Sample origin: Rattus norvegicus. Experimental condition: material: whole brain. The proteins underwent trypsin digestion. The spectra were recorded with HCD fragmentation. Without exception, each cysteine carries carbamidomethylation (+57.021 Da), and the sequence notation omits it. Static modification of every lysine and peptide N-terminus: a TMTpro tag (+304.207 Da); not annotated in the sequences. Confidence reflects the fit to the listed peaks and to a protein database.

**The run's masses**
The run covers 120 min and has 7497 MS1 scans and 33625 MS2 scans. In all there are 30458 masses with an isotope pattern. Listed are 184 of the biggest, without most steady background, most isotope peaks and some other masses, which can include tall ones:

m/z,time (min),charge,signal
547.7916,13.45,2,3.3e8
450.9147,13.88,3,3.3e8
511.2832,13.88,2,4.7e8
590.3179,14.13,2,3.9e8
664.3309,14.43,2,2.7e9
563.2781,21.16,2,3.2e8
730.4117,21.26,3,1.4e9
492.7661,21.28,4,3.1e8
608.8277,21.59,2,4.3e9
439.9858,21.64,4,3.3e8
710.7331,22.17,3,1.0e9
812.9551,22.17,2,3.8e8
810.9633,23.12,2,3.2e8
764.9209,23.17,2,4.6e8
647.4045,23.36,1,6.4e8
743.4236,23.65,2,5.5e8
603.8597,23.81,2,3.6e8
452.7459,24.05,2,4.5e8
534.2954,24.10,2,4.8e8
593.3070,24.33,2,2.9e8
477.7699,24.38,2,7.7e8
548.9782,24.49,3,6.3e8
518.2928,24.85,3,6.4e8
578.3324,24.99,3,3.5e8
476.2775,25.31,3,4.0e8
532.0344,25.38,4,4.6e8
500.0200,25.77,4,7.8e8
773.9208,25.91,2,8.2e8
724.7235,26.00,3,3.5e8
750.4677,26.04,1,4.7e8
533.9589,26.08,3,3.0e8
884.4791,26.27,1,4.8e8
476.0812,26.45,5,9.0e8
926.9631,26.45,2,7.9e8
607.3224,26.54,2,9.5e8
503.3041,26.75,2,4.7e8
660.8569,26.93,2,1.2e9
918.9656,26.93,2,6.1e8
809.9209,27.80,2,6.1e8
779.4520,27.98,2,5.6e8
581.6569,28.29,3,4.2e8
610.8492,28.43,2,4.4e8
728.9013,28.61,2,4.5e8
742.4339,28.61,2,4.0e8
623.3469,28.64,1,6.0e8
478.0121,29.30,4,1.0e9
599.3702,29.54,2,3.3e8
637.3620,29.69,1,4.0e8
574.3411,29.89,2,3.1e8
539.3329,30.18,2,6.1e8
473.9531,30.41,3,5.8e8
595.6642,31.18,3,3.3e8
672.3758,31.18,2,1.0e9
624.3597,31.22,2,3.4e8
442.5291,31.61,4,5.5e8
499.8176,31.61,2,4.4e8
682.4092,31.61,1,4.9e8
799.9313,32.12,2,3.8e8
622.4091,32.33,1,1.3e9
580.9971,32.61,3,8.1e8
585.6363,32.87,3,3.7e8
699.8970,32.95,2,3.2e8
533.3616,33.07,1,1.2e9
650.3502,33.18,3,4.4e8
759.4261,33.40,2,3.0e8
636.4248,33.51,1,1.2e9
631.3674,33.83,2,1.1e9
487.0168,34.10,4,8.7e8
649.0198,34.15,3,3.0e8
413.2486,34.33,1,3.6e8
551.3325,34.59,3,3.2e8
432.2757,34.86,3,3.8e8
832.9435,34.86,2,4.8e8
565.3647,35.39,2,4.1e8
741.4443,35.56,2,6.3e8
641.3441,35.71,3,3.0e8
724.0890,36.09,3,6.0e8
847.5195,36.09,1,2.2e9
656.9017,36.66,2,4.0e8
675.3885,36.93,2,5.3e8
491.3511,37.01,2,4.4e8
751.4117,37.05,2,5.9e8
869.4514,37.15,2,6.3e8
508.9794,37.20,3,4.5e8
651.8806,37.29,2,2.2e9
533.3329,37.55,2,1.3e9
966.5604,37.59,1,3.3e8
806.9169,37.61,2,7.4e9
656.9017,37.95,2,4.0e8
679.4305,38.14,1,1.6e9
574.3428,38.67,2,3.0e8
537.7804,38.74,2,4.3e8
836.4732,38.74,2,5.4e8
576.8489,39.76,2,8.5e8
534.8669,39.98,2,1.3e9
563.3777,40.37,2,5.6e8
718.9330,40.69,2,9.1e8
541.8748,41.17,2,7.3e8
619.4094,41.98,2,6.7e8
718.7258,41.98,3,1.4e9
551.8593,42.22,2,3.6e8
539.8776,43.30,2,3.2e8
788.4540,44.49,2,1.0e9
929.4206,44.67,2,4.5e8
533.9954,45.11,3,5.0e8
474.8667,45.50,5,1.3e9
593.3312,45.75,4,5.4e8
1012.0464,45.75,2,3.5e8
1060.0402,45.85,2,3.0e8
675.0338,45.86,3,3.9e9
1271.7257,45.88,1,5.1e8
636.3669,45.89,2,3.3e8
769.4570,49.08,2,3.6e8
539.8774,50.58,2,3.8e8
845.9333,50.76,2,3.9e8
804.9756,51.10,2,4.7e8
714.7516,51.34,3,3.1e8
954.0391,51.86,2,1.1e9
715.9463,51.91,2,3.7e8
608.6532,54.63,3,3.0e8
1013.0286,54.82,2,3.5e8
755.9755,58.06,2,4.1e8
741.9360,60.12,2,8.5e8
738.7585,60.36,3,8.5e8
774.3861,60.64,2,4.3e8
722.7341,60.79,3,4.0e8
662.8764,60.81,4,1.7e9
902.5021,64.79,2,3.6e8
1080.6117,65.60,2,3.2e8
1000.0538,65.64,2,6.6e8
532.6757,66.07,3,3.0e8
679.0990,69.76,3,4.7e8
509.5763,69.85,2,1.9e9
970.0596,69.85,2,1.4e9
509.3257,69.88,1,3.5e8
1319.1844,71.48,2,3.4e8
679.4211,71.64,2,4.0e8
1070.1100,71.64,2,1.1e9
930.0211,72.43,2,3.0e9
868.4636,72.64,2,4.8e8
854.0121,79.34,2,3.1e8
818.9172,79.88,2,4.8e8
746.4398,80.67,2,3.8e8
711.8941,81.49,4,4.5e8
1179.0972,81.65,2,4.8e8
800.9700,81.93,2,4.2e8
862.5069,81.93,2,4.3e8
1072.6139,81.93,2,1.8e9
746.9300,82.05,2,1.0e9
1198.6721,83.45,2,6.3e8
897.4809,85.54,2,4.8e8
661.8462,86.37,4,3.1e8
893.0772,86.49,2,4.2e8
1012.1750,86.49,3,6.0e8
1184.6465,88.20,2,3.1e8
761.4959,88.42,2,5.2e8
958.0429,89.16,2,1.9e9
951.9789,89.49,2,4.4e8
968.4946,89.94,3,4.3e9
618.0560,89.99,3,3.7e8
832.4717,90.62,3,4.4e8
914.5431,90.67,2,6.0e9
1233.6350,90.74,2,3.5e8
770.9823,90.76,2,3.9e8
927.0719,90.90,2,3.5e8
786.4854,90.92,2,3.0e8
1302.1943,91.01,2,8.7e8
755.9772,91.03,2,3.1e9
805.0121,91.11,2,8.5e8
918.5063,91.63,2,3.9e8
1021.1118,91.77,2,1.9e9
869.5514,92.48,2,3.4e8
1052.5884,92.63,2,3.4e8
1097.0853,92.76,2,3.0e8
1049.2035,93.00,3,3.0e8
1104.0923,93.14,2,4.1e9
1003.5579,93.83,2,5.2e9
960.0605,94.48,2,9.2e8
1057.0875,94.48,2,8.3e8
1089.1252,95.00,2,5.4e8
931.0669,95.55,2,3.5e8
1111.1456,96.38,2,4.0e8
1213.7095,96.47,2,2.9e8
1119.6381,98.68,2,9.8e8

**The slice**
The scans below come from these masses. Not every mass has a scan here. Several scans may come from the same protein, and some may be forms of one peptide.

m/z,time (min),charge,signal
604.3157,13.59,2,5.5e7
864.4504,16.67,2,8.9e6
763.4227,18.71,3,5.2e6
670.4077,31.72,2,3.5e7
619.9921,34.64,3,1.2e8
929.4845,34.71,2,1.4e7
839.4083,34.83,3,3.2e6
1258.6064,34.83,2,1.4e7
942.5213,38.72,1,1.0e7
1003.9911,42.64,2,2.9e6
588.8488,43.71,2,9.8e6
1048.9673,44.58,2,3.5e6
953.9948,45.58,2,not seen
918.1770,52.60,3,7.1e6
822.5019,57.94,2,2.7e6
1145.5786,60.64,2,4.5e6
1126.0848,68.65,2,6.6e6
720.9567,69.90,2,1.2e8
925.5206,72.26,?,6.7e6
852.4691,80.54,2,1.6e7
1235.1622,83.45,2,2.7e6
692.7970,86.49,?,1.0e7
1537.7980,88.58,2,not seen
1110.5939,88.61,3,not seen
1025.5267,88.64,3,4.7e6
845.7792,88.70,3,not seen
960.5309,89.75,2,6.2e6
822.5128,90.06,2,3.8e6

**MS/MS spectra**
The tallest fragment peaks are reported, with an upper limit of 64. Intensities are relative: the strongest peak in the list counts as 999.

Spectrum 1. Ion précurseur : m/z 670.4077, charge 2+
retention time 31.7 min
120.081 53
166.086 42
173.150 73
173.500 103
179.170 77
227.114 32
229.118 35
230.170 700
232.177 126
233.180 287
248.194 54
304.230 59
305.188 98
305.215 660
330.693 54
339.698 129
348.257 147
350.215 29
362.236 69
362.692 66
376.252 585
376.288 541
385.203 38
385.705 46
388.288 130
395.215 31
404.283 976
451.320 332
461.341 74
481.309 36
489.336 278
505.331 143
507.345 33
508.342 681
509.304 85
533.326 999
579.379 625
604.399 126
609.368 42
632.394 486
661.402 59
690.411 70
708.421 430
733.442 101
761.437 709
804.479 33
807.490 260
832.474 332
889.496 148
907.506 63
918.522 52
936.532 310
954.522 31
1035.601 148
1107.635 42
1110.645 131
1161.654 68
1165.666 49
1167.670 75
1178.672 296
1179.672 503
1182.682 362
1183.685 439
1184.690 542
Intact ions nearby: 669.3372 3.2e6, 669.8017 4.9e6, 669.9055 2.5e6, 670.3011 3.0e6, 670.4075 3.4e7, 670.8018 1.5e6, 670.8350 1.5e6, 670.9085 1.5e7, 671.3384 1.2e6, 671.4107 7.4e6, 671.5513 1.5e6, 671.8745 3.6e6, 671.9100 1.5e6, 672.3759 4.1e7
Annotated peaks: [(451.320, "y1"), (508.342, "y2"), (579.379, "y3"), (708.421, "y4"), (807.490, "y5"), (936.532, "y6"), (404.283, "b1"), (533.326, "b2"), (632.394, "b3"), (761.437, "b4"), (832.474, "b5"), (889.496, "b6"), (690.411, "y4-H2O"), (918.522, "y6-H2O"), (376.288, "a1"), (505.331, "a2"), (604.399, "a3"), (733.442, "a4"), (804.479, "a5"), (661.402, "p-H2O^2+"), (229.118, "int. EV"), (305.215, "cleaved tag")]
Top hit: VEVEAGK
P(correct): 0.99
Other contenders: none
Source protein: Metal transporter CNNM4 (Cnnm4, P0C588) (or a close relative)

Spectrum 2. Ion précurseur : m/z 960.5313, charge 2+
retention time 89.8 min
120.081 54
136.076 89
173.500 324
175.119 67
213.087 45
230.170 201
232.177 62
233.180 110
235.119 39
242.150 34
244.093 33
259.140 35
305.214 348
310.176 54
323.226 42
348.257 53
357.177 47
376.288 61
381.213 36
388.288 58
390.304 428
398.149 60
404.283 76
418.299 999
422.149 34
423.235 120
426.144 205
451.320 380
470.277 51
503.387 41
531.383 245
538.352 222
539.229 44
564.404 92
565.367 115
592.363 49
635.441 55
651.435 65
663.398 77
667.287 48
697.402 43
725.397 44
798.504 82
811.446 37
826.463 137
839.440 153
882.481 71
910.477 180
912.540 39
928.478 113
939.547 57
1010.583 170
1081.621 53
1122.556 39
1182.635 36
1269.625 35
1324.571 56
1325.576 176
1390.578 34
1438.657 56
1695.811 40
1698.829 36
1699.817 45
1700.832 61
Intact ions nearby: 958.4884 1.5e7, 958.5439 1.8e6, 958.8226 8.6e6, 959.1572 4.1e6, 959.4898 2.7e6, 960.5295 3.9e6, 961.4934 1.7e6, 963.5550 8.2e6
Annotated peaks: [(451.320, "y1"), (538.352, "y2"), (651.435, "y3"), (798.504, "y4"), (1010.583, "y6"), (1081.621, "y7"), (418.299, "b1"), (565.367, "b2"), (725.397, "b3"), (839.440, "b4"), (910.477, "b5"), (1122.556, "b7"), (1269.625, "b8"), (390.304, "a1"), (697.402, "a3"), (811.446, "a4"), (882.481, "a5"), (213.087, "int. PD"), (422.149, "int. FCN"), (120.081, "Imm-F"), (305.214, "cleaved tag")]
Top hit: IFCNAPDFISK
P(correct): 0.99
Other contenders: none
Source protein: Potassium channel tetramerization domain containing 4 (Kctd4, D3ZXL9)

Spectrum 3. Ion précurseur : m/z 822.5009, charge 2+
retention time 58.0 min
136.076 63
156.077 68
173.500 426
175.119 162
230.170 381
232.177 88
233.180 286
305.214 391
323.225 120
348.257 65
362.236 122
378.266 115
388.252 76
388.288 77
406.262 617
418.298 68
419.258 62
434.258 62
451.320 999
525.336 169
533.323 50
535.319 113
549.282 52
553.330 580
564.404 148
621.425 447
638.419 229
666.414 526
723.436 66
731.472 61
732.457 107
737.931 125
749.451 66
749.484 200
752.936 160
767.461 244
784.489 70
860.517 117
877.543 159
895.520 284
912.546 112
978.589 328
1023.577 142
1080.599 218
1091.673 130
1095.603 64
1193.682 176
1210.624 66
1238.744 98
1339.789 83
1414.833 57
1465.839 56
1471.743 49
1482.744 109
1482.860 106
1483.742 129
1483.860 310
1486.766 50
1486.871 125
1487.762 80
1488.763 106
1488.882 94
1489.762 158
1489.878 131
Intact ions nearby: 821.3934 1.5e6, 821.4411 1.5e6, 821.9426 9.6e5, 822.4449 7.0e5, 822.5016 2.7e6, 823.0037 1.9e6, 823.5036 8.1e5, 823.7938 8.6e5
Annotated peaks: [(451.320, "y1"), (564.404, "y2"), (621.425, "y3"), (749.484, "y4"), (877.543, "y5"), (978.589, "y6"), (1091.673, "y7"), (1238.744, "y8"), (406.262, "b1"), (553.330, "b2"), (666.414, "b3"), (767.461, "b4"), (895.520, "b5"), (1023.577, "b6"), (1080.599, "b7"), (1193.682, "b8"), (731.472, "y4-H2O"), (732.457, "y4-NH3"), (860.517, "y5-NH3"), (535.319, "b2-H2O"), (749.451, "b4-H2O"), (378.266, "a1"), (525.336, "a2"), (638.419, "a3"), (305.214, "cleaved tag")]
Top hit: TFITQQGIK
P(correct): 0.99
Other contenders: none
Source protein: AP-2 complex subunit mu (Ap2m1, P84092)

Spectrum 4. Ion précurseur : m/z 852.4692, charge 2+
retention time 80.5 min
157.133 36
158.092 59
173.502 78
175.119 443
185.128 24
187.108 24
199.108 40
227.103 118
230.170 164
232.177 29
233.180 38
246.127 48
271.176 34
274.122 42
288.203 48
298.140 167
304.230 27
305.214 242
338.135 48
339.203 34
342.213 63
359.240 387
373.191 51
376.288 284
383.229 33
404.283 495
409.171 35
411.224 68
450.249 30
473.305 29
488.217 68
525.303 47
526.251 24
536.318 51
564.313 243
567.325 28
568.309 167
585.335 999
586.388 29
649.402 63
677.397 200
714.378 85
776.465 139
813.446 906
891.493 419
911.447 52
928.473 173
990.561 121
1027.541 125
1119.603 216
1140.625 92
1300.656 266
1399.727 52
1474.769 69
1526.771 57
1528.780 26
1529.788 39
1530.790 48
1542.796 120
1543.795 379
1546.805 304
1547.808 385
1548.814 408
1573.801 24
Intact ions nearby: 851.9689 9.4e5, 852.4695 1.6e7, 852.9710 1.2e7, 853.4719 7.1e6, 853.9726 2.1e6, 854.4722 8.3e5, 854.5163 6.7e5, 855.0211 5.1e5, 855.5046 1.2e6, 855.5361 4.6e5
Annotated peaks: [(175.119, "y1"), (288.203, "y2"), (359.240, "y3"), (585.335, "y5"), (714.378, "y6"), (813.446, "y7"), (928.473, "y8"), (1027.541, "y9"), (1140.625, "y10"), (1300.656, "y11"), (404.283, "b1"), (564.313, "b2"), (677.397, "b3"), (776.465, "b4"), (891.493, "b5"), (990.561, "b6"), (1119.603, "b7"), (158.092, "y1-NH3"), (271.176, "y2-NH3"), (342.213, "y3-NH3"), (567.325, "y5-H2O"), (568.309, "y5-NH3"), (911.447, "y8-NH3"), (376.288, "a1"), (536.318, "a2"), (649.402, "a3"), (157.133, "int. AL-CO"), (185.128, "int. AL"), (199.108, "int. EP-CO"), (227.103, "int. EP"), (246.127, "int. CL-CO"), (274.122, "int. CL"), (298.140, "int. PEA"), (373.191, "int. CLV"), (411.224, "int. PEAL"), (488.217, "int. CLVD"), (305.214, "cleaved tag")]
Top hit: VCLVDVEPEALR
P(correct): 0.99
Other contenders: none
Source protein: MAGUK p55 subfamily member 3 (Mpp3, O88954)

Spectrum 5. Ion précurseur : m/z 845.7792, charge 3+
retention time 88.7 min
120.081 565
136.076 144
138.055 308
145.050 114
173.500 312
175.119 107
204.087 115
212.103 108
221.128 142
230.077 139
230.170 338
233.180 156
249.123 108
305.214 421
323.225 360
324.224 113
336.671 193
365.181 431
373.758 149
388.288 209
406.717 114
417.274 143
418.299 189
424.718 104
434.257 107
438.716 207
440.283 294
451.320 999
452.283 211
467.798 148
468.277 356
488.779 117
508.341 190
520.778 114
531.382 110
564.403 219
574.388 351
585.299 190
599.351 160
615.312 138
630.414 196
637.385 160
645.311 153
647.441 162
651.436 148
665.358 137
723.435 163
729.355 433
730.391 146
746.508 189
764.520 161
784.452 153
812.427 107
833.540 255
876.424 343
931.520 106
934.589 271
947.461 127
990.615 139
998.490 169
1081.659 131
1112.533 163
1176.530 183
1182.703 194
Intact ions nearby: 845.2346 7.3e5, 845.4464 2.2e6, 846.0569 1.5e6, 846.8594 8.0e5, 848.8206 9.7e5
Annotated peaks: [(451.320, "y1"), (564.403, "y2"), (468.277, "b1"), (615.312, "b2"), (729.355, "b4"), (876.424, "b5"), (947.461, "b6"), (1176.530, "b8"), (647.441, "y3-CH4SO"), (746.508, "y4-CH4SO"), (833.540, "y5-CH4SO"), (934.589, "y6-CH4SO"), (1081.659, "y7-CH4SO"), (1182.703, "y8-CH4SO"), (665.358, "b4-CH4SO"), (812.427, "b5-CH4SO"), (998.490, "b7-CH4SO"), (1112.533, "b8-CH4SO"), (440.283, "a1"), (120.081, "Imm-F"), (136.076, "Imm-Y"), (305.214, "cleaved tag")]
Top hit: YM(ox)GGFADNITFTSVM(ox)LK
P(correct): 0.99
Other contenders: none
Source protein: NADH dehydrogenase [ubiquinone] 1 beta subcomplex subunit 3 (Ndufb3, A0A8I5Y9A4)

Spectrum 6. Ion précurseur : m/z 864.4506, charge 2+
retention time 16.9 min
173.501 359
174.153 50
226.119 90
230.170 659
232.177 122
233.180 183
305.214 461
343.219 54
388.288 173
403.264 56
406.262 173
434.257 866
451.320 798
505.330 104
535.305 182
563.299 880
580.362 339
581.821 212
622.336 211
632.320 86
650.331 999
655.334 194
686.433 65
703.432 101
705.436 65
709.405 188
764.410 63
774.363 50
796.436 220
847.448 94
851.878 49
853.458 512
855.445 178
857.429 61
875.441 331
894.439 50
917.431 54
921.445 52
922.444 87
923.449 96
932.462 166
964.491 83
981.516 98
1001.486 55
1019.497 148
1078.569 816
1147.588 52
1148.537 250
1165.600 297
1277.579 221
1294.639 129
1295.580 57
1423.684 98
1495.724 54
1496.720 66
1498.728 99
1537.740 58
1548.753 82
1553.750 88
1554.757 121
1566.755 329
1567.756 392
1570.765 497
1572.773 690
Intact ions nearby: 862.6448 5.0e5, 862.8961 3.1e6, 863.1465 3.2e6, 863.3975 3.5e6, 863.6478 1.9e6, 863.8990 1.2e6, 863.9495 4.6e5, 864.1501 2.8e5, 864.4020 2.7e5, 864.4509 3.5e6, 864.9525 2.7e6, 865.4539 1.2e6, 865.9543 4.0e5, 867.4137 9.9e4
Annotated peaks: [(451.320, "y1"), (580.362, "y2"), (709.405, "y3"), (796.436, "y4"), (853.458, "y5"), (981.516, "y6"), (1078.569, "y7"), (1165.600, "y8"), (1294.639, "y9"), (434.257, "b1"), (563.299, "b2"), (650.331, "b3"), (875.441, "b5"), (932.462, "b6"), (1019.497, "b7"), (1148.537, "b8"), (1277.579, "b9"), (964.491, "y6-NH3"), (1147.588, "y8-H2O"), (632.320, "b3-H2O"), (857.429, "b5-H2O"), (1001.486, "b7-H2O"), (406.262, "a1"), (535.305, "a2"), (622.336, "a3"), (847.448, "a5"), (855.445, "p-H2O^2+"), (226.119, "int. PQ"), (305.214, "cleaved tag")]
Top hit: EESPQGSEEK
P(correct): 0.99
Other contenders: none
Source protein: Ankyrin 2 (Ank2, A0A0G2KAS9)

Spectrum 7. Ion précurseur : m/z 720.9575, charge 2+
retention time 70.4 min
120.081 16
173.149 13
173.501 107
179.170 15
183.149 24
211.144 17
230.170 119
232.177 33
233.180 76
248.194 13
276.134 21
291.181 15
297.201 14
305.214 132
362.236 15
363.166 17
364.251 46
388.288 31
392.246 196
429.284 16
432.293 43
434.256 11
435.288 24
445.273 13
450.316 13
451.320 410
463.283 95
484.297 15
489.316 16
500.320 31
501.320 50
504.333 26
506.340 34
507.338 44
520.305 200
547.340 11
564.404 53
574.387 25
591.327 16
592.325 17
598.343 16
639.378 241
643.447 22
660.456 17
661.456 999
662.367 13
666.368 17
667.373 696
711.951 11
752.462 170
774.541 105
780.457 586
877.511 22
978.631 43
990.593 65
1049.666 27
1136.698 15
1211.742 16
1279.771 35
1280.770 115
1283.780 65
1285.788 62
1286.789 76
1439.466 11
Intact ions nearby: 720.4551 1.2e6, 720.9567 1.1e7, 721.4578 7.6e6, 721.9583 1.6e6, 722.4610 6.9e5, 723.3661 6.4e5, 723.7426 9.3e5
Annotated peaks: [(451.320, "y1"), (564.404, "y2"), (661.456, "y3"), (774.541, "y4"), (978.631, "y6"), (1049.666, "y7"), (392.246, "b1"), (463.283, "b2"), (520.305, "b3"), (667.373, "b4"), (780.457, "b5"), (877.511, "b6"), (990.593, "b7"), (643.447, "y3-H2O"), (445.273, "b2-H2O"), (364.251, "a1"), (435.288, "a2"), (639.378, "a4"), (752.462, "a5"), (711.951, "p-H2O^2+"), (183.149, "int. IP-CO"), (211.144, "int. IP"), (276.134, "int. AGF"), (120.081, "Imm-F"), (305.214, "cleaved tag")]
Top hit: SAGFIPIK
P(correct): 0.99
Other contenders: none
Source protein: Microtubule-associated protein 1B (Map1b, P15205)

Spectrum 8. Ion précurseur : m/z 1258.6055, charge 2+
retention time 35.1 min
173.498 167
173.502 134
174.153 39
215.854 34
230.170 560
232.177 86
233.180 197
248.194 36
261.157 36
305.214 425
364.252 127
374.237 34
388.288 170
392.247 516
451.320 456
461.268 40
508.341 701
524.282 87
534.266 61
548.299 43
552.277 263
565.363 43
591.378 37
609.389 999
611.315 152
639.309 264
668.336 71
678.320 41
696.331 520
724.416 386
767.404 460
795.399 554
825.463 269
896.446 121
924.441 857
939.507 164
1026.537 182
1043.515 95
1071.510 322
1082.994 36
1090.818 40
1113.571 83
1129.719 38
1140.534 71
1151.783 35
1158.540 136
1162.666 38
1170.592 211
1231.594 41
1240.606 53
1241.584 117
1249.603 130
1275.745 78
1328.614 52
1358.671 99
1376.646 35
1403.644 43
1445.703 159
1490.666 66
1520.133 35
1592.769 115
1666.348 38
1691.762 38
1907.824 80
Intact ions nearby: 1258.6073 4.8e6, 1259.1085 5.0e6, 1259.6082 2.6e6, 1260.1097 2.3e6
Annotated peaks: [(451.320, "y1"), (508.341, "y2"), (609.389, "y3"), (724.416, "y4"), (825.463, "y5"), (939.507, "y6"), (1026.537, "y7"), (1113.571, "y8"), (1170.592, "y9"), (1358.671, "y11"), (1445.703, "y12"), (1592.769, "y13"), (392.247, "b1"), (552.277, "b2"), (639.309, "b3"), (696.331, "b4"), (795.399, "b5"), (924.441, "b6"), (1071.510, "b7"), (1158.540, "b8"), (1403.644, "b11"), (1490.666, "b12"), (1691.762, "b14"), (1907.824, "b16"), (591.378, "y3-H2O"), (1240.606, "y10-NH3"), (534.266, "b2-H2O"), (678.320, "b4-H2O"), (1140.534, "b8-H2O"), (1241.584, "b9-H2O"), (1328.614, "b10-H2O"), (364.252, "a1"), (524.282, "a2"), (611.315, "a3"), (668.336, "a4"), (767.404, "a5"), (896.446, "a6"), (1043.515, "a7"), (1249.603, "p-H2O^2+"), (305.214, "cleaved tag")]
Top hit: SCSGVEFSTSGSSNTDTGK
P(correct): 0.99
Other contenders: none
Source protein: Non-selective voltage-gated ion channel VDAC2 (Vdac2, P81155)

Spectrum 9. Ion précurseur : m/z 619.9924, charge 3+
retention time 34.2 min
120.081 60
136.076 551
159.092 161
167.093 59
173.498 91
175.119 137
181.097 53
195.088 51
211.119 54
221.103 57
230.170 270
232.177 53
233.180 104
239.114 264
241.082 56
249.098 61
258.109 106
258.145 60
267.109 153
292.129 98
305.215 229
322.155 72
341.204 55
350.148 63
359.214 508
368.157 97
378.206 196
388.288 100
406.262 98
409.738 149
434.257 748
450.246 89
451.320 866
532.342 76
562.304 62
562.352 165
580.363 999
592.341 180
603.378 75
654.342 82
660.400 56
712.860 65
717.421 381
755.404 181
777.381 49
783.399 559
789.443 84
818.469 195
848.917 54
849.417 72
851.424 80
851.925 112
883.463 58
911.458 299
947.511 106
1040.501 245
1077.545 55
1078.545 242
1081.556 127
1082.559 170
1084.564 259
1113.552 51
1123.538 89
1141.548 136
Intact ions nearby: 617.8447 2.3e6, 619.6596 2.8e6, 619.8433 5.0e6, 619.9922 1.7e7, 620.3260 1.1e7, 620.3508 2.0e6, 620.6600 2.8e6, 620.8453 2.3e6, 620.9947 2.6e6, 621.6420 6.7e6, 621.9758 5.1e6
Annotated peaks: [(451.320, "y1"), (580.363, "y2"), (717.421, "y3"), (359.214, "y3^2+"), (818.469, "y4"), (409.738, "y4^2+"), (947.511, "y5"), (712.860, "y8^2+"), (434.257, "b1"), (783.399, "b3"), (911.458, "b4"), (1040.501, "b5"), (1141.548, "b6"), (562.352, "y2-H2O"), (1123.538, "b6-H2O"), (406.262, "a1"), (592.341, "a2"), (755.404, "a3"), (883.463, "a4"), (1113.552, "a6"), (211.119, "int. TH-CO"), (221.103, "int. TH-H2O"), (239.114, "int. TH"), (249.098, "int. HE-H2O"), (258.109, "int. QE"), (267.109, "int. HE"), (292.129, "int. YQ"), (322.155, "int. WY-CO"), (350.148, "int. WY"), (368.157, "int. ETH"), (136.076, "Imm-Y"), (159.092, "Imm-W"), (305.215, "cleaved tag")]
Top hit: EWYQETHEK
P(correct): 0.99
Other contenders: none
Source protein: Microtubule-associated protein 1B (Map1b, P15205)

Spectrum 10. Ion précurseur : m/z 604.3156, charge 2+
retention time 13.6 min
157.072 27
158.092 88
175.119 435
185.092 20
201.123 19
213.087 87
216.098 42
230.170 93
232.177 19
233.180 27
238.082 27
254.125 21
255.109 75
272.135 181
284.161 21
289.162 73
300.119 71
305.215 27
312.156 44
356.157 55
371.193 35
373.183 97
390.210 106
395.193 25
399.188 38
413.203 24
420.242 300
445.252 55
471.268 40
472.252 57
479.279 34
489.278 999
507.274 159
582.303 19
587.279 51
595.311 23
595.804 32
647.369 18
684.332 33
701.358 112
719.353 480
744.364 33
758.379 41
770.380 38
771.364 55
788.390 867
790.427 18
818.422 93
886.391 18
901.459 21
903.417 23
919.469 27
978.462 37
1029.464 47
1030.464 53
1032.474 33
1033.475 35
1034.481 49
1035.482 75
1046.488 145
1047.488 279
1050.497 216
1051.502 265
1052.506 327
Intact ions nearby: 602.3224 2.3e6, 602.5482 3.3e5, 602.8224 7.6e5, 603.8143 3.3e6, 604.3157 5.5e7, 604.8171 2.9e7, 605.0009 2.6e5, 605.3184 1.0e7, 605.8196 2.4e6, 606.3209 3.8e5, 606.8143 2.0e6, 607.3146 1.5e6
Annotated peaks: [(175.119, "y1"), (289.162, "y2"), (390.210, "y3"), (489.278, "y4"), (701.358, "y6"), (788.390, "y7"), (420.242, "b1"), (507.274, "b2"), (719.353, "b4"), (818.422, "b5"), (919.469, "b6"), (158.092, "y1-NH3"), (272.135, "y2-NH3"), (373.183, "y3-NH3"), (471.268, "y4-H2O"), (472.252, "y4-NH3"), (587.279, "y5-NH3"), (684.332, "y6-NH3"), (770.380, "y7-H2O"), (771.364, "y7-NH3"), (901.459, "b6-H2O"), (479.279, "a2"), (790.427, "a5"), (595.311, "p-H2O^2+"), (595.804, "p-NH3^2+"), (185.092, "int. SP"), (201.123, "int. VT"), (213.087, "int. PD"), (216.098, "int. TN"), (300.119, "int. SPD"), (312.156, "int. PDV"), (399.188, "int. SPDV"), (413.203, "int. PDVT"), (305.215, "cleaved tag")]
Top hit: DSPDVTNR
P(correct): 0.99
Other contenders: none
Source protein: Spectrin beta chain (LOC314251, A6HCB4)

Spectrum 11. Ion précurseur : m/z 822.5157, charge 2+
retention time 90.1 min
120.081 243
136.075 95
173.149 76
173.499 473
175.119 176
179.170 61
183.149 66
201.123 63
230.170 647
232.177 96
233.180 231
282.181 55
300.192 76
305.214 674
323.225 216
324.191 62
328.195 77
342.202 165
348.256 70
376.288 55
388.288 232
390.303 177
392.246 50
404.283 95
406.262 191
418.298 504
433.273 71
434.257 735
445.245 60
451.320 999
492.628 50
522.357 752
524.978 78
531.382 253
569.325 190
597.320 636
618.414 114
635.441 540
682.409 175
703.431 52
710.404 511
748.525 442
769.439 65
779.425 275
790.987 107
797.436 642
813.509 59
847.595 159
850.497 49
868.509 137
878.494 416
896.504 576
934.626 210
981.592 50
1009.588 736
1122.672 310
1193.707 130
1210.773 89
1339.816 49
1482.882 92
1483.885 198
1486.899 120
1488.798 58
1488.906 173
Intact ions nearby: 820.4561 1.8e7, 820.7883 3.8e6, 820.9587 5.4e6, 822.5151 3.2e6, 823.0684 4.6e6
Annotated peaks: [(451.320, "y1"), (522.357, "y2"), (635.441, "y3"), (748.525, "y4"), (847.595, "y5"), (934.626, "y6"), (1210.773, "y8"), (434.257, "b1"), (597.320, "b2"), (710.404, "b3"), (797.436, "b4"), (896.504, "b5"), (1009.588, "b6"), (1122.672, "b7"), (1193.707, "b8"), (618.414, "y3-NH3"), (779.425, "b4-H2O"), (878.494, "b5-H2O"), (406.262, "a1"), (569.325, "a2"), (682.409, "a3"), (769.439, "a4"), (868.509, "a5"), (981.592, "a6"), (813.509, "p-H2O^2+"), (201.123, "int. LS"), (282.181, "int. LSV-H2O"), (300.192, "int. LSV"), (136.075, "Imm-Y"), (305.214, "cleaved tag")]
Top hit: EYLSVIIAK
P(correct): 0.99
Other contenders: none
Source protein: Contactin associated protein family member 4 (Cntnap4, A0ABK0L7V6)

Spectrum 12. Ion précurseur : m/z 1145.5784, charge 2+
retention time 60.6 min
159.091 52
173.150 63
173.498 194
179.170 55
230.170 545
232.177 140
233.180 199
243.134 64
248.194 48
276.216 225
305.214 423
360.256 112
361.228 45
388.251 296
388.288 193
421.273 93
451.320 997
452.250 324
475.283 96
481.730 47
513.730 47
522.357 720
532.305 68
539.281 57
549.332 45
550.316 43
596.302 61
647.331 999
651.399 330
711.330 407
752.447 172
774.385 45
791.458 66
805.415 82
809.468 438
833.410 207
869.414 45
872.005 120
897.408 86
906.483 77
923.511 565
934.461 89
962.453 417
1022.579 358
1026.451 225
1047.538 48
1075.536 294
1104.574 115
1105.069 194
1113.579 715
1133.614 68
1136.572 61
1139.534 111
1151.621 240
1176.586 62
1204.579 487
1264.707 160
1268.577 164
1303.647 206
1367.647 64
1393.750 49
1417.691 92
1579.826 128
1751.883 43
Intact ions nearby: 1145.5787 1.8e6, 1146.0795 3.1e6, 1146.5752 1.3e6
Annotated peaks: [(451.320, "y1"), (522.357, "y2"), (651.399, "y3"), (752.447, "y4"), (809.468, "y5"), (923.511, "y6"), (1022.579, "y7"), (1151.621, "y8"), (1264.707, "y9"), (1393.750, "y10"), (1579.826, "y11"), (1751.883, "y13"), (452.250, "b1"), (539.281, "b2"), (596.302, "b3"), (711.330, "b4"), (897.408, "b5"), (1026.451, "b6"), (1139.534, "b7"), (1268.577, "b8"), (1367.647, "b9"), (791.458, "y5-H2O"), (906.483, "y6-NH3"), (1133.614, "y8-H2O"), (475.283, "b2-CH4SO"), (532.305, "b3-CH4SO"), (647.331, "b4-CH4SO"), (833.410, "b5-CH4SO"), (962.453, "b6-CH4SO"), (1075.536, "b7-CH4SO"), (1204.579, "b8-CH4SO"), (1303.647, "b9-CH4SO"), (1417.691, "b10-CH4SO"), (869.414, "a5"), (1113.579, "p-CH4SO^2+"), (1136.572, "p-H2O^2+"), (243.134, "int. EL"), (159.091, "Imm-W"), (305.214, "cleaved tag")]
Top hit: M(ox)SGDWELEVNGTEAK
P(correct): 0.99
Other contenders: none
Source protein: Complement component 1 Q subcomponent-binding protein, mitochondrial (C1qbp, O35796)

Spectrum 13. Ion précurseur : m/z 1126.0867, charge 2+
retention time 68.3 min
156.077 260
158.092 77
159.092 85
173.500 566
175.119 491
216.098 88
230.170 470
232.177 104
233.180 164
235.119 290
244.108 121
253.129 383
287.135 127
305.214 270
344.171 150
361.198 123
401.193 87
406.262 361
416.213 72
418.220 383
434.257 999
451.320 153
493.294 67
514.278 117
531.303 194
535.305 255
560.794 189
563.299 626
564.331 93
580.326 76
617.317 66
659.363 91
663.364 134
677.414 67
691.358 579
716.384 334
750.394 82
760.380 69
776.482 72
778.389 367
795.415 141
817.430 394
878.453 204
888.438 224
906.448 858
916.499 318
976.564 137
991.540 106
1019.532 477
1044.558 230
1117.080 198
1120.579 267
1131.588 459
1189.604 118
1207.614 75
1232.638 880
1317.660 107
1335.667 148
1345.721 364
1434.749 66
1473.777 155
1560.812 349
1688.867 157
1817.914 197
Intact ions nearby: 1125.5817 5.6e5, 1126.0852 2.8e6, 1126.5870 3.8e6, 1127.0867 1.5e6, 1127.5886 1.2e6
Annotated peaks: [(175.119, "y1"), (361.198, "y2"), (418.220, "y3"), (531.303, "y4"), (659.363, "y5"), (716.384, "y6"), (817.430, "y7"), (916.499, "y8"), (1044.558, "y9"), (1131.588, "y10"), (1232.638, "y11"), (1345.721, "y12"), (1473.777, "y13"), (1560.812, "y14"), (1688.867, "y15"), (1817.914, "y16"), (434.257, "b1"), (563.299, "b2"), (691.358, "b3"), (778.389, "b4"), (906.448, "b5"), (1019.532, "b6"), (1120.579, "b7"), (1207.614, "b8"), (1335.667, "b9"), (1434.749, "b10"), (158.092, "y1-NH3"), (344.171, "y2-NH3"), (401.193, "y3-NH3"), (514.278, "y4-NH3"), (760.380, "b4-H2O"), (888.438, "b5-H2O"), (1189.604, "b8-H2O"), (1317.660, "b9-H2O"), (406.262, "a1"), (535.305, "a2"), (663.364, "a3"), (750.394, "a4"), (878.453, "a5"), (991.540, "a6"), (1117.080, "p-H2O^2+"), (216.098, "int. QS"), (244.108, "int. GW"), (287.135, "int. TGQ"), (416.213, "int. TSQV"), (159.092, "Imm-W"), (305.214, "cleaved tag")]
Top hit: EEQSQITSQVTGQIGWR
P(correct): 0.99
Other contenders: none
Source protein: AP-2 complex subunit mu (Ap2m1, P84092)

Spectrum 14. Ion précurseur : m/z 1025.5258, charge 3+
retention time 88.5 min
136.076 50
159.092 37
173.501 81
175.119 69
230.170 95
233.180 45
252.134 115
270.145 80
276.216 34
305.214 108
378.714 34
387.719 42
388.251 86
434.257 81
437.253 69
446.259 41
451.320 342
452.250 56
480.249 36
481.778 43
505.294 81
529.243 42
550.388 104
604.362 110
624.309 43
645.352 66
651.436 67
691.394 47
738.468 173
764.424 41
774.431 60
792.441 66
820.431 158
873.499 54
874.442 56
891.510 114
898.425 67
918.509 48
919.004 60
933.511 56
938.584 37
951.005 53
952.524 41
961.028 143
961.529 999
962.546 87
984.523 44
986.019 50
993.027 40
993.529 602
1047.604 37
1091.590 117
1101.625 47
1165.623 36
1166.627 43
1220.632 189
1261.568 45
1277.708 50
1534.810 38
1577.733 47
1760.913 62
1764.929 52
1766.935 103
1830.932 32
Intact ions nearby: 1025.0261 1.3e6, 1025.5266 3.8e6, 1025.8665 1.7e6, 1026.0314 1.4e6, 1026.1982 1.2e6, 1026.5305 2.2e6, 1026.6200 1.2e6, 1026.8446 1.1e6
Annotated peaks: [(451.320, "y1"), (550.388, "y2"), (651.436, "y3"), (738.468, "y4"), (938.584, "y6"), (434.257, "b1"), (505.294, "b2"), (604.362, "b3"), (691.394, "b4"), (792.441, "b5"), (891.510, "b6"), (962.546, "b7"), (1091.590, "b8"), (1220.632, "b9"), (774.431, "b5-H2O"), (873.499, "b6-H2O"), (252.134, "int. PAT-H2O"), (270.145, "int. PAT"), (529.243, "int. PATMQ"), (159.092, "Imm-W"), (305.214, "cleaved tag")]
Top hit: EAVSTVAEEPATMQWSDSLSTVK
P(correct): 0.90
Other contenders: none
Source protein: Ankyrin 2 (Ank2, A0A0G2KAS9)

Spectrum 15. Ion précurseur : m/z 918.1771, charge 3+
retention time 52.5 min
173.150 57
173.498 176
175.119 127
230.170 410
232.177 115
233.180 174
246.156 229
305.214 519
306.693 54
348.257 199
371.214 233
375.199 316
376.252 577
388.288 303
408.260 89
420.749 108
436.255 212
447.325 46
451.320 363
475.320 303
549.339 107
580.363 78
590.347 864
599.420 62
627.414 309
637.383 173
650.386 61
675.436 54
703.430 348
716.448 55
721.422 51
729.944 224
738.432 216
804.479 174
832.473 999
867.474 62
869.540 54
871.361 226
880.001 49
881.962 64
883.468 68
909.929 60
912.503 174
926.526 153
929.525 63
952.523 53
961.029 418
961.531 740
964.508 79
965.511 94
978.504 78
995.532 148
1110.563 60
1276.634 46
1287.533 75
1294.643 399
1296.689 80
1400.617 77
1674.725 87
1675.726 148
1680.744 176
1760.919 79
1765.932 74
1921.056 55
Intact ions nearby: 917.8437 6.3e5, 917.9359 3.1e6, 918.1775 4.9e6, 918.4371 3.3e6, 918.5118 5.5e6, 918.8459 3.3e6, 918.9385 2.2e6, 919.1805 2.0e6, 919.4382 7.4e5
Annotated peaks: [(451.320, "y1"), (580.363, "y2"), (637.383, "y3"), (738.432, "y4"), (867.474, "y5"), (995.532, "y6"), (1110.563, "y7"), (1294.643, "y9"), (912.503, "y11^2+"), (1921.056, "y12"), (961.029, "y12^2+"), (376.252, "b1"), (475.320, "b2"), (590.347, "b3"), (703.430, "b4"), (832.473, "b5"), (929.525, "b6"), (729.944, "b8^2+"), (978.504, "y6-NH3"), (1276.634, "y9-H2O"), (952.523, "y12-NH3^2+"), (348.257, "a1"), (447.325, "a2"), (675.436, "a4"), (804.479, "a5"), (627.414, "int. PPK"), (926.526, "int. PPKPSD"), (305.214, "cleaved tag"), (961.531, "y12^2+ 13C")]
Top hit: AVDLEPPKPSDQETGEK
P(correct): 0.99
Other contenders: none
Source protein: Protein Niban 2 (Niban2, B4F7E8)
Likely co-fragmented peptide: MLTAQDMSYDEAR [z=2] - y1 175.119, y2 246.156, y3 375.199, b2 549.339, b3 650.386, b4 721.422, y7 871.361, b6 964.508

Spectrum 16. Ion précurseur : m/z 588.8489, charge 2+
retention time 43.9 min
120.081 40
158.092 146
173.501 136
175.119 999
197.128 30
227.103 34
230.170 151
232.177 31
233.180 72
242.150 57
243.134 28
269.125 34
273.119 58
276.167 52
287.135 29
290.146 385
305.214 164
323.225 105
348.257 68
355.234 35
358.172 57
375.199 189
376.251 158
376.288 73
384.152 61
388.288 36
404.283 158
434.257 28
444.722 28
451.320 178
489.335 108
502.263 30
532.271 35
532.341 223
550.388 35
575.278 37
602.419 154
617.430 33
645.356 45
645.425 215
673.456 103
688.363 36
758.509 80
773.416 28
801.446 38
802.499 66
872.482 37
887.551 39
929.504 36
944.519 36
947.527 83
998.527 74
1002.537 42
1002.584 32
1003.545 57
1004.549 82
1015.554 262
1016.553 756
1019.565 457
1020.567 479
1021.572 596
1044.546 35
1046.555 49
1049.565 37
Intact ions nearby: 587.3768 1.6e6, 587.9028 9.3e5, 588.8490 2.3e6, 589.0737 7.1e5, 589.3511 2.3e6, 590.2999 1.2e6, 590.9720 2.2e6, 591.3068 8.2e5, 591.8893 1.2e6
Annotated peaks: [(175.119, "y1"), (290.146, "y2"), (532.271, "y4"), (645.356, "y5"), (773.416, "y6"), (404.283, "b1"), (532.341, "b2"), (645.425, "b3"), (758.509, "b4"), (887.551, "b5"), (1002.584, "b6"), (158.092, "y1-NH3"), (273.119, "y2-NH3"), (376.288, "a1"), (617.430, "a3"), (355.234, "int. QLI"), (305.214, "cleaved tag")]
Top hit: VQLIEDR
P(correct): 0.98
Other contenders: none
Source protein: Spectrin beta chain (LOC314251, A6HCB4)

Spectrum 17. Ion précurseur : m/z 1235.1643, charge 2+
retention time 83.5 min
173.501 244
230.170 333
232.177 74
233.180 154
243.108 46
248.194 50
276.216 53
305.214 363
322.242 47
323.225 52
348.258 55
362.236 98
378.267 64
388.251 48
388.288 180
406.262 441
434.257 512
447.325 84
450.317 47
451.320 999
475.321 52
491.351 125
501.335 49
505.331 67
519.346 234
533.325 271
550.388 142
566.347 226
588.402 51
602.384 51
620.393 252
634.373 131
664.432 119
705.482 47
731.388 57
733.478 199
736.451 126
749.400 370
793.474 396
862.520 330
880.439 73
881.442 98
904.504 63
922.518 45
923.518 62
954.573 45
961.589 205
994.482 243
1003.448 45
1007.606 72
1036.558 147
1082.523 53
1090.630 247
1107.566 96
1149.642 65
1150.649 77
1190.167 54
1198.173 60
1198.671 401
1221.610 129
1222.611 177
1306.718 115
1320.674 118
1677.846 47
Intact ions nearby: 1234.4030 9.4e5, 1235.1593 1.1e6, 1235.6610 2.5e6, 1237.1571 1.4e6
Annotated peaks: [(451.320, "y1"), (566.347, "y2"), (736.451, "y4"), (793.474, "y5"), (922.518, "y6"), (1036.558, "y7"), (1149.642, "y8"), (434.257, "b1"), (533.325, "b2"), (634.373, "b3"), (749.400, "b4"), (880.439, "b5"), (994.482, "b6"), (1107.566, "b7"), (1221.610, "b8"), (1320.674, "b9"), (904.504, "y6-H2O"), (731.388, "b4-H2O"), (406.262, "a1"), (505.331, "a2"), (305.214, "cleaved tag"), (1150.649, "y8 13C"), (1222.611, "b8 13C")]
Top hit: EVTDMNLNVINEGGIDK
P(correct): 0.99
Other contenders: none
Source protein: Protein Niban 2 (Niban2, B4F7E8)

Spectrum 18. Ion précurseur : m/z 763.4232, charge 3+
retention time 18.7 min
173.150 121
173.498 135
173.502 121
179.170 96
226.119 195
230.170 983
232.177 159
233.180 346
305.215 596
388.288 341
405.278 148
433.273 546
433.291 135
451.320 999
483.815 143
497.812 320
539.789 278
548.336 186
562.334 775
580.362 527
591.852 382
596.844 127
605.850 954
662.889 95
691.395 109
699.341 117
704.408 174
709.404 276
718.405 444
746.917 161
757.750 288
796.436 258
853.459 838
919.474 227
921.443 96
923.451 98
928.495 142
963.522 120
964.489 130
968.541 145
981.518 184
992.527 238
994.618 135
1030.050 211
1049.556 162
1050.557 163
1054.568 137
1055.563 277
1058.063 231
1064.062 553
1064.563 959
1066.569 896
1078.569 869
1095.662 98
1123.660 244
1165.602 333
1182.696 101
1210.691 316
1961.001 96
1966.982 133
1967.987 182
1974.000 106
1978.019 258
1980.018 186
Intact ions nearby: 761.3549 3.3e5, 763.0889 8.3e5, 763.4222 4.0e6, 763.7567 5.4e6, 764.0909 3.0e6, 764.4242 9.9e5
Compared with scan 6, this peptide measures about 560.36 Da heavier. Recurring here: that scan's y1, y2, y3, y4, y5, y6, y7 and y8. Moved by the same mass: that scan's b1 to 994.618 (b3 here), b2 to 1123.660 (b4 here), b3 to 1210.691 (b5 here).
Annotated peaks: [(451.320, "y1"), (580.362, "y2"), (709.404, "y3"), (796.436, "y4"), (853.459, "y5"), (981.518, "y6"), (1078.569, "y7"), (539.789, "y7^2+"), (1165.602, "y8"), (928.495, "y11^2+"), (433.273, "b1"), (433.291, "b2^2+"), (994.618, "b3"), (497.812, "b3^2+"), (1123.660, "b4"), (562.334, "b4^2+"), (1210.691, "b5"), (605.850, "b5^2+"), (718.405, "b7^2+"), (746.917, "b8^2+"), (919.474, "b11^2+"), (691.395, "y3-H2O"), (964.489, "y6-NH3"), (596.844, "b5-H2O^2+"), (405.278, "a1"), (1095.662, "a4"), (1182.696, "a5"), (757.750, "p-NH3^3+"), (226.119, "int. PQ"), (305.215, "cleaved tag")]
Top hit: QKEESPQGSEEK
P(correct): 0.99
Other contenders: none
Source protein: Ankyrin 2 (Ank2, A0A0G2KAS9)

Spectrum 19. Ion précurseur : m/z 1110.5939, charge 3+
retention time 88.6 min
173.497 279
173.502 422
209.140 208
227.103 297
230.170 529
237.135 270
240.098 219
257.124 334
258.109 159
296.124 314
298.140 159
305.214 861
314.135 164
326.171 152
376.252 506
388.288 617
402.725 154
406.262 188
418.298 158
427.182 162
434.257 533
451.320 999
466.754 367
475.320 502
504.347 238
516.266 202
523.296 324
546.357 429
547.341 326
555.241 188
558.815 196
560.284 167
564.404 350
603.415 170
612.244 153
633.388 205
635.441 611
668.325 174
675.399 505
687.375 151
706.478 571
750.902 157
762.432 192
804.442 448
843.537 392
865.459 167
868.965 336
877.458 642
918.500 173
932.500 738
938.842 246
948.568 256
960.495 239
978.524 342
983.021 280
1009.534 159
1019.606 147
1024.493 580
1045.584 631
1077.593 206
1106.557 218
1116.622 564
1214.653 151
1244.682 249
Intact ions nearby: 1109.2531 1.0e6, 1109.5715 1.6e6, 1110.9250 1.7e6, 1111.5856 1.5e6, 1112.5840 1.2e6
Annotated peaks: [(451.320, "y1"), (564.404, "y2"), (635.441, "y3"), (706.478, "y4"), (843.537, "y5"), (376.252, "b1"), (475.320, "b2"), (546.357, "b3"), (633.388, "b4"), (762.432, "b5"), (877.458, "b6"), (1024.493, "b7"), (960.495, "b7-CH4SO"), (296.124, "int. PES-H2O"), (298.140, "int. PEA"), (314.135, "int. PES"), (427.182, "int. PEAE"), (555.241, "int. PEAEQ"), (668.325, "int. PEAEQL"), (305.214, "cleaved tag")]
Top hit: AVASEDM(ox)PESLPEAEQLLQQHAAIK
P(correct): 0.99
Other contenders: none
Source protein: Spectrin beta chain (LOC314251, A6HCB4)

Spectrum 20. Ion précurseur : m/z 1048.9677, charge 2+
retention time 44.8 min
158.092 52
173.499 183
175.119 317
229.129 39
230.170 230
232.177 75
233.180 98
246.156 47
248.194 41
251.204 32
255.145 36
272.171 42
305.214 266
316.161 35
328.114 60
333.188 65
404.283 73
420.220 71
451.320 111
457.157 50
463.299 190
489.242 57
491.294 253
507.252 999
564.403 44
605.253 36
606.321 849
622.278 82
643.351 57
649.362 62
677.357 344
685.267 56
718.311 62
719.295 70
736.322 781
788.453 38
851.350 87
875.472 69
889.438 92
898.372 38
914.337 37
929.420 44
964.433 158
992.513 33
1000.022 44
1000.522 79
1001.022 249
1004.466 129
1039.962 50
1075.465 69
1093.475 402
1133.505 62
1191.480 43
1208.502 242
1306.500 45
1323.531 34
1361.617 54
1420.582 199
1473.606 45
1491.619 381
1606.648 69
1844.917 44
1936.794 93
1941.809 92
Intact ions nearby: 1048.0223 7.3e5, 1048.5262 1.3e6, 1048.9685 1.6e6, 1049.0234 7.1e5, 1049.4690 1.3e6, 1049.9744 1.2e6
Annotated peaks: [(175.119, "y1"), (246.156, "y2"), (333.188, "y3"), (420.220, "y4"), (507.252, "y5"), (622.278, "y6"), (736.322, "y7"), (851.350, "y8"), (964.433, "y9"), (1093.475, "y10"), (1208.502, "y11"), (1323.531, "y12"), (1420.582, "y13"), (1491.619, "y14"), (1606.648, "y15"), (491.294, "b1"), (606.321, "b2"), (677.357, "b3"), (889.438, "b5"), (1004.466, "b6"), (1133.505, "b7"), (1361.617, "b9"), (158.092, "y1-NH3"), (229.129, "y2-NH3"), (316.161, "y3-NH3"), (489.242, "y5-H2O"), (605.253, "y6-NH3"), (718.311, "y7-H2O"), (719.295, "y7-NH3"), (1075.465, "y10-H2O"), (1191.480, "y11-NH3"), (1306.500, "y12-NH3"), (1473.606, "y14-H2O"), (463.299, "a1"), (649.362, "a3"), (1039.962, "p-H2O^2+"), (328.114, "int. PDD"), (457.157, "int. PDDE"), (685.267, "int. PDDELD"), (305.214, "cleaved tag")]
Top hit: WDAPDDELDNDSSSAR
P(correct): 0.99
Other contenders: none
Source protein: Spectrin beta chain (LOC314251, A6HCB4)

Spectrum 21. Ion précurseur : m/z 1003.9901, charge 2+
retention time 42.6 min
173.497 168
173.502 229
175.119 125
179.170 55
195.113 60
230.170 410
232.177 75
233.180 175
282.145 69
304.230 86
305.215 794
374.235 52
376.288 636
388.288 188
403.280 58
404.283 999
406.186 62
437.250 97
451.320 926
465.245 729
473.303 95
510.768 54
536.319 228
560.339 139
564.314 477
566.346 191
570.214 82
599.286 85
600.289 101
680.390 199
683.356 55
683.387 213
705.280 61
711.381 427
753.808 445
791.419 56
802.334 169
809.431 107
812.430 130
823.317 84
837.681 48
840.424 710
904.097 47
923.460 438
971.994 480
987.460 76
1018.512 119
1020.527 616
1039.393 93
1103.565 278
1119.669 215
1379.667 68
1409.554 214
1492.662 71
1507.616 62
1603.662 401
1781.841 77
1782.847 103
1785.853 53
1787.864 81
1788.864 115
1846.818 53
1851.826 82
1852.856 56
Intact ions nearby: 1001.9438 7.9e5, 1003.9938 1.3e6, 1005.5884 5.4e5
Annotated peaks: [(451.320, "y1"), (566.346, "y2"), (680.390, "y3"), (809.431, "y4"), (1020.527, "y6"), (510.768, "y6^2+"), (465.245, "b1"), (564.314, "b2"), (711.381, "b3"), (840.424, "b4"), (987.460, "b5"), (791.419, "y4-H2O"), (1103.565, "y7-CH4SO"), (1379.667, "y9-CH4SO"), (923.460, "b5-CH4SO"), (1492.662, "b10-CH4SO"), (437.250, "a1"), (536.319, "a2"), (683.387, "a3"), (812.430, "a4"), (971.994, "p-CH4SO^2+"), (570.214, "int. PNEND"), (305.215, "cleaved tag")]
Top hit: CVFEM(ox)PNENDK
P(correct): 0.99
Other contenders: none
Source protein: Vesicle-associated membrane protein-associated protein A (Vapa, Q9Z270)

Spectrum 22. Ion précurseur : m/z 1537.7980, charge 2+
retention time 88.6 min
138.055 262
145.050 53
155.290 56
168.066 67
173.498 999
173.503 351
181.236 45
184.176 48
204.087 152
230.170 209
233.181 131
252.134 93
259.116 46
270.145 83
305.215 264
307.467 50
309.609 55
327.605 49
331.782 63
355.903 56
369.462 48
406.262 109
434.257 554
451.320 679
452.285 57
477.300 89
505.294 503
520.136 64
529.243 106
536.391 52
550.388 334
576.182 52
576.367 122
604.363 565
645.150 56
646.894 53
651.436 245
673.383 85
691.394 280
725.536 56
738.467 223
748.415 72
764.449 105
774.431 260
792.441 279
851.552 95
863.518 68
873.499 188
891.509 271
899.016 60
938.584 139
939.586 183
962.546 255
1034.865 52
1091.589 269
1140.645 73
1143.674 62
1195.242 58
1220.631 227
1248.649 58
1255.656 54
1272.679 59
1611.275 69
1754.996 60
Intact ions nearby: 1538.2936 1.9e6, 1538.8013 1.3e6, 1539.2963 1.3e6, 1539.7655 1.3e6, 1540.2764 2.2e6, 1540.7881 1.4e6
Same neutral mass as scan 14, in a different charge state and at about the same time. Recurring here: that scan's b7, b8, b9, y1, y2, y3, y4 and y6.
Annotated peaks: [(451.320, "y1"), (550.388, "y2"), (651.436, "y3"), (738.467, "y4"), (851.552, "y5"), (938.584, "y6"), (1140.645, "y8"), (434.257, "b1"), (505.294, "b2"), (604.363, "b3"), (691.394, "b4"), (792.441, "b5"), (891.509, "b6"), (962.546, "b7"), (1091.589, "b8"), (1220.631, "b9"), (673.383, "b4-H2O"), (774.431, "b5-H2O"), (873.499, "b6-H2O"), (406.262, "a1"), (477.300, "a2"), (576.367, "a3"), (764.449, "a5"), (863.518, "a6"), (252.134, "int. PAT-H2O"), (270.145, "int. PAT"), (529.243, "int. PATMQ"), (305.215, "cleaved tag")]
Top hit: EAVSTVAEEPATMQWSDSLSTVK
P(correct): 0.99
Other contenders: none
Source protein: Ankyrin 2 (Ank2, A0A0G2KAS9)

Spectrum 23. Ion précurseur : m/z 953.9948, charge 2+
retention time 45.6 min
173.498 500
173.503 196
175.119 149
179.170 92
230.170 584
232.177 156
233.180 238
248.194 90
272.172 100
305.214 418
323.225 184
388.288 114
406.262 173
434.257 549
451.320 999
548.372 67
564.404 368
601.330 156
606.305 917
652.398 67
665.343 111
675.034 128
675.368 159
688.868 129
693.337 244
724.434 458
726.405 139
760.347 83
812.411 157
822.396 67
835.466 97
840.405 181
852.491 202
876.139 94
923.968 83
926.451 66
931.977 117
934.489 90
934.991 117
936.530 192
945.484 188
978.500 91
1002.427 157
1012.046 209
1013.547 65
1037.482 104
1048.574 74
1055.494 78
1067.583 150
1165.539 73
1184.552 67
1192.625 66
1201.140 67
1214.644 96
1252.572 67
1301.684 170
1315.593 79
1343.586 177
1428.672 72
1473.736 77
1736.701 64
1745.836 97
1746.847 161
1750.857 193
Annotated peaks: [(451.320, "y1"), (564.404, "y2"), (724.434, "y3"), (852.491, "y4"), (1067.583, "y6"), (1214.644, "y7"), (1301.684, "y8"), (1473.736, "y10"), (434.257, "b1"), (606.305, "b3"), (693.337, "b4"), (840.405, "b5"), (1055.494, "b7"), (1343.586, "b9"), (835.466, "y4-NH3"), (822.396, "b5-H2O"), (1037.482, "b7-H2O"), (1165.539, "b8-H2O"), (406.262, "a1"), (665.343, "a4"), (812.411, "a5"), (1315.593, "a9"), (945.484, "p-NH3^2+"), (305.214, "cleaved tag")]
Top hit: EGDSFNTQCLK
P(correct): 0.99
Other contenders: none
Source protein: Trafficking protein particle complex subunit 12 (Trappc12, D3ZE49)

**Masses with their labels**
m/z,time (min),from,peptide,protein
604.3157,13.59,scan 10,DSPDVTNR,Spectrin beta chain (A6HCB4)
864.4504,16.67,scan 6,EESPQGSEEK,Ank2
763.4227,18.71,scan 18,QKEESPQGSEEK,Ank2
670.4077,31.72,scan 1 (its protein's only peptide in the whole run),VEVEAGK,Cnnm4 (or a close relative) (rests on one peptide)
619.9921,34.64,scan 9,EWYQETHEK,Map1b
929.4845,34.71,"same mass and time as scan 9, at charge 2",EWYQETHEK,Map1b
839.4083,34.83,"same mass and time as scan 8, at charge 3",SCSGVEFSTSGSSNTDTGK,Vdac2
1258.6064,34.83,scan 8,SCSGVEFSTSGSSNTDTGK,Vdac2
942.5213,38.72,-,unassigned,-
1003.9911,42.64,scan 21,CVFEM(ox)PNENDK,Vapa
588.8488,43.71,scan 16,VQLIEDR,Spectrin beta chain (A6HCB4)
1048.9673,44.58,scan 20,WDAPDDELDNDSSSAR,Spectrin beta chain (A6HCB4)
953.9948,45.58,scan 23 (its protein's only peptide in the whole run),EGDSFNTQCLK,Trappc12 (rests on one peptide)
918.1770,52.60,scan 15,AVDLEPPKPSDQETGEK,Niban2
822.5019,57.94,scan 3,TFITQQGIK,Ap2m1
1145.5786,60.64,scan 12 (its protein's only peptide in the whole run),M(ox)SGDWELEVNGTEAK,C1qbp (rests on one peptide)
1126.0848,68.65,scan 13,EEQSQITSQVTGQIGWR,Ap2m1
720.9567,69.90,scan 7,SAGFIPIK,Map1b
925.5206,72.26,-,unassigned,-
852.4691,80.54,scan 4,VCLVDVEPEALR,Mpp3
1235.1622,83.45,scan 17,EVTDMNLNVINEGGIDK,Niban2
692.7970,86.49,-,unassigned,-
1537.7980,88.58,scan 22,EAVSTVAEEPATMQWSDSLSTVK,Ank2
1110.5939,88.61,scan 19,AVASEDM(ox)PESLPEAEQLLQQHAAIK,Spectrin beta chain (A6HCB4)
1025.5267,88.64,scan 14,EAVSTVAEEPATMQWSDSLSTVK,Ank2
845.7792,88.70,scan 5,YM(ox)GGFADNITFTSVM(ox)LK,Ndufb3
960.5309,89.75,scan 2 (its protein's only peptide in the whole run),IFCNAPDFISK,Kctd4 (rests on one peptide)
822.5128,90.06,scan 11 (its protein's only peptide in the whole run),EYLSVIIAK,Cntnap4 (rests on one peptide)

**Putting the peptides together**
- Scans 3 and 13: 2 peptides of AP-2 complex subunit mu (Ap2m1, P84092). These scans cover residues 131-139 and 146-162 of its 435 residues.
- Scans 6, 14, 18 and 22: 3 peptides of Ankyrin 2 (Ank2, A0A0G2KAS9). These scans cover residues 1729-1740 and 3227-3249 of its 4013 residues.
- Scans 7 and 9: 2 peptides of Microtubule-associated protein 1B (Map1b, P15205). These scans cover residues 1454-1461 and 2424-2432 of its 2461 residues.
- Scans 10, 16, 19 and 20: 4 peptides of Spectrin beta chain (LOC314251, A6HCB4). These scans cover residues 23-38, 815-822, 1083-1107 and 1249-1255 of its 2347 residues.
- Scans 15 and 17: 2 peptides of Protein Niban 2 (Niban2, B4F7E8). These scans cover residues 368-384 and 707-723 of its 747 residues.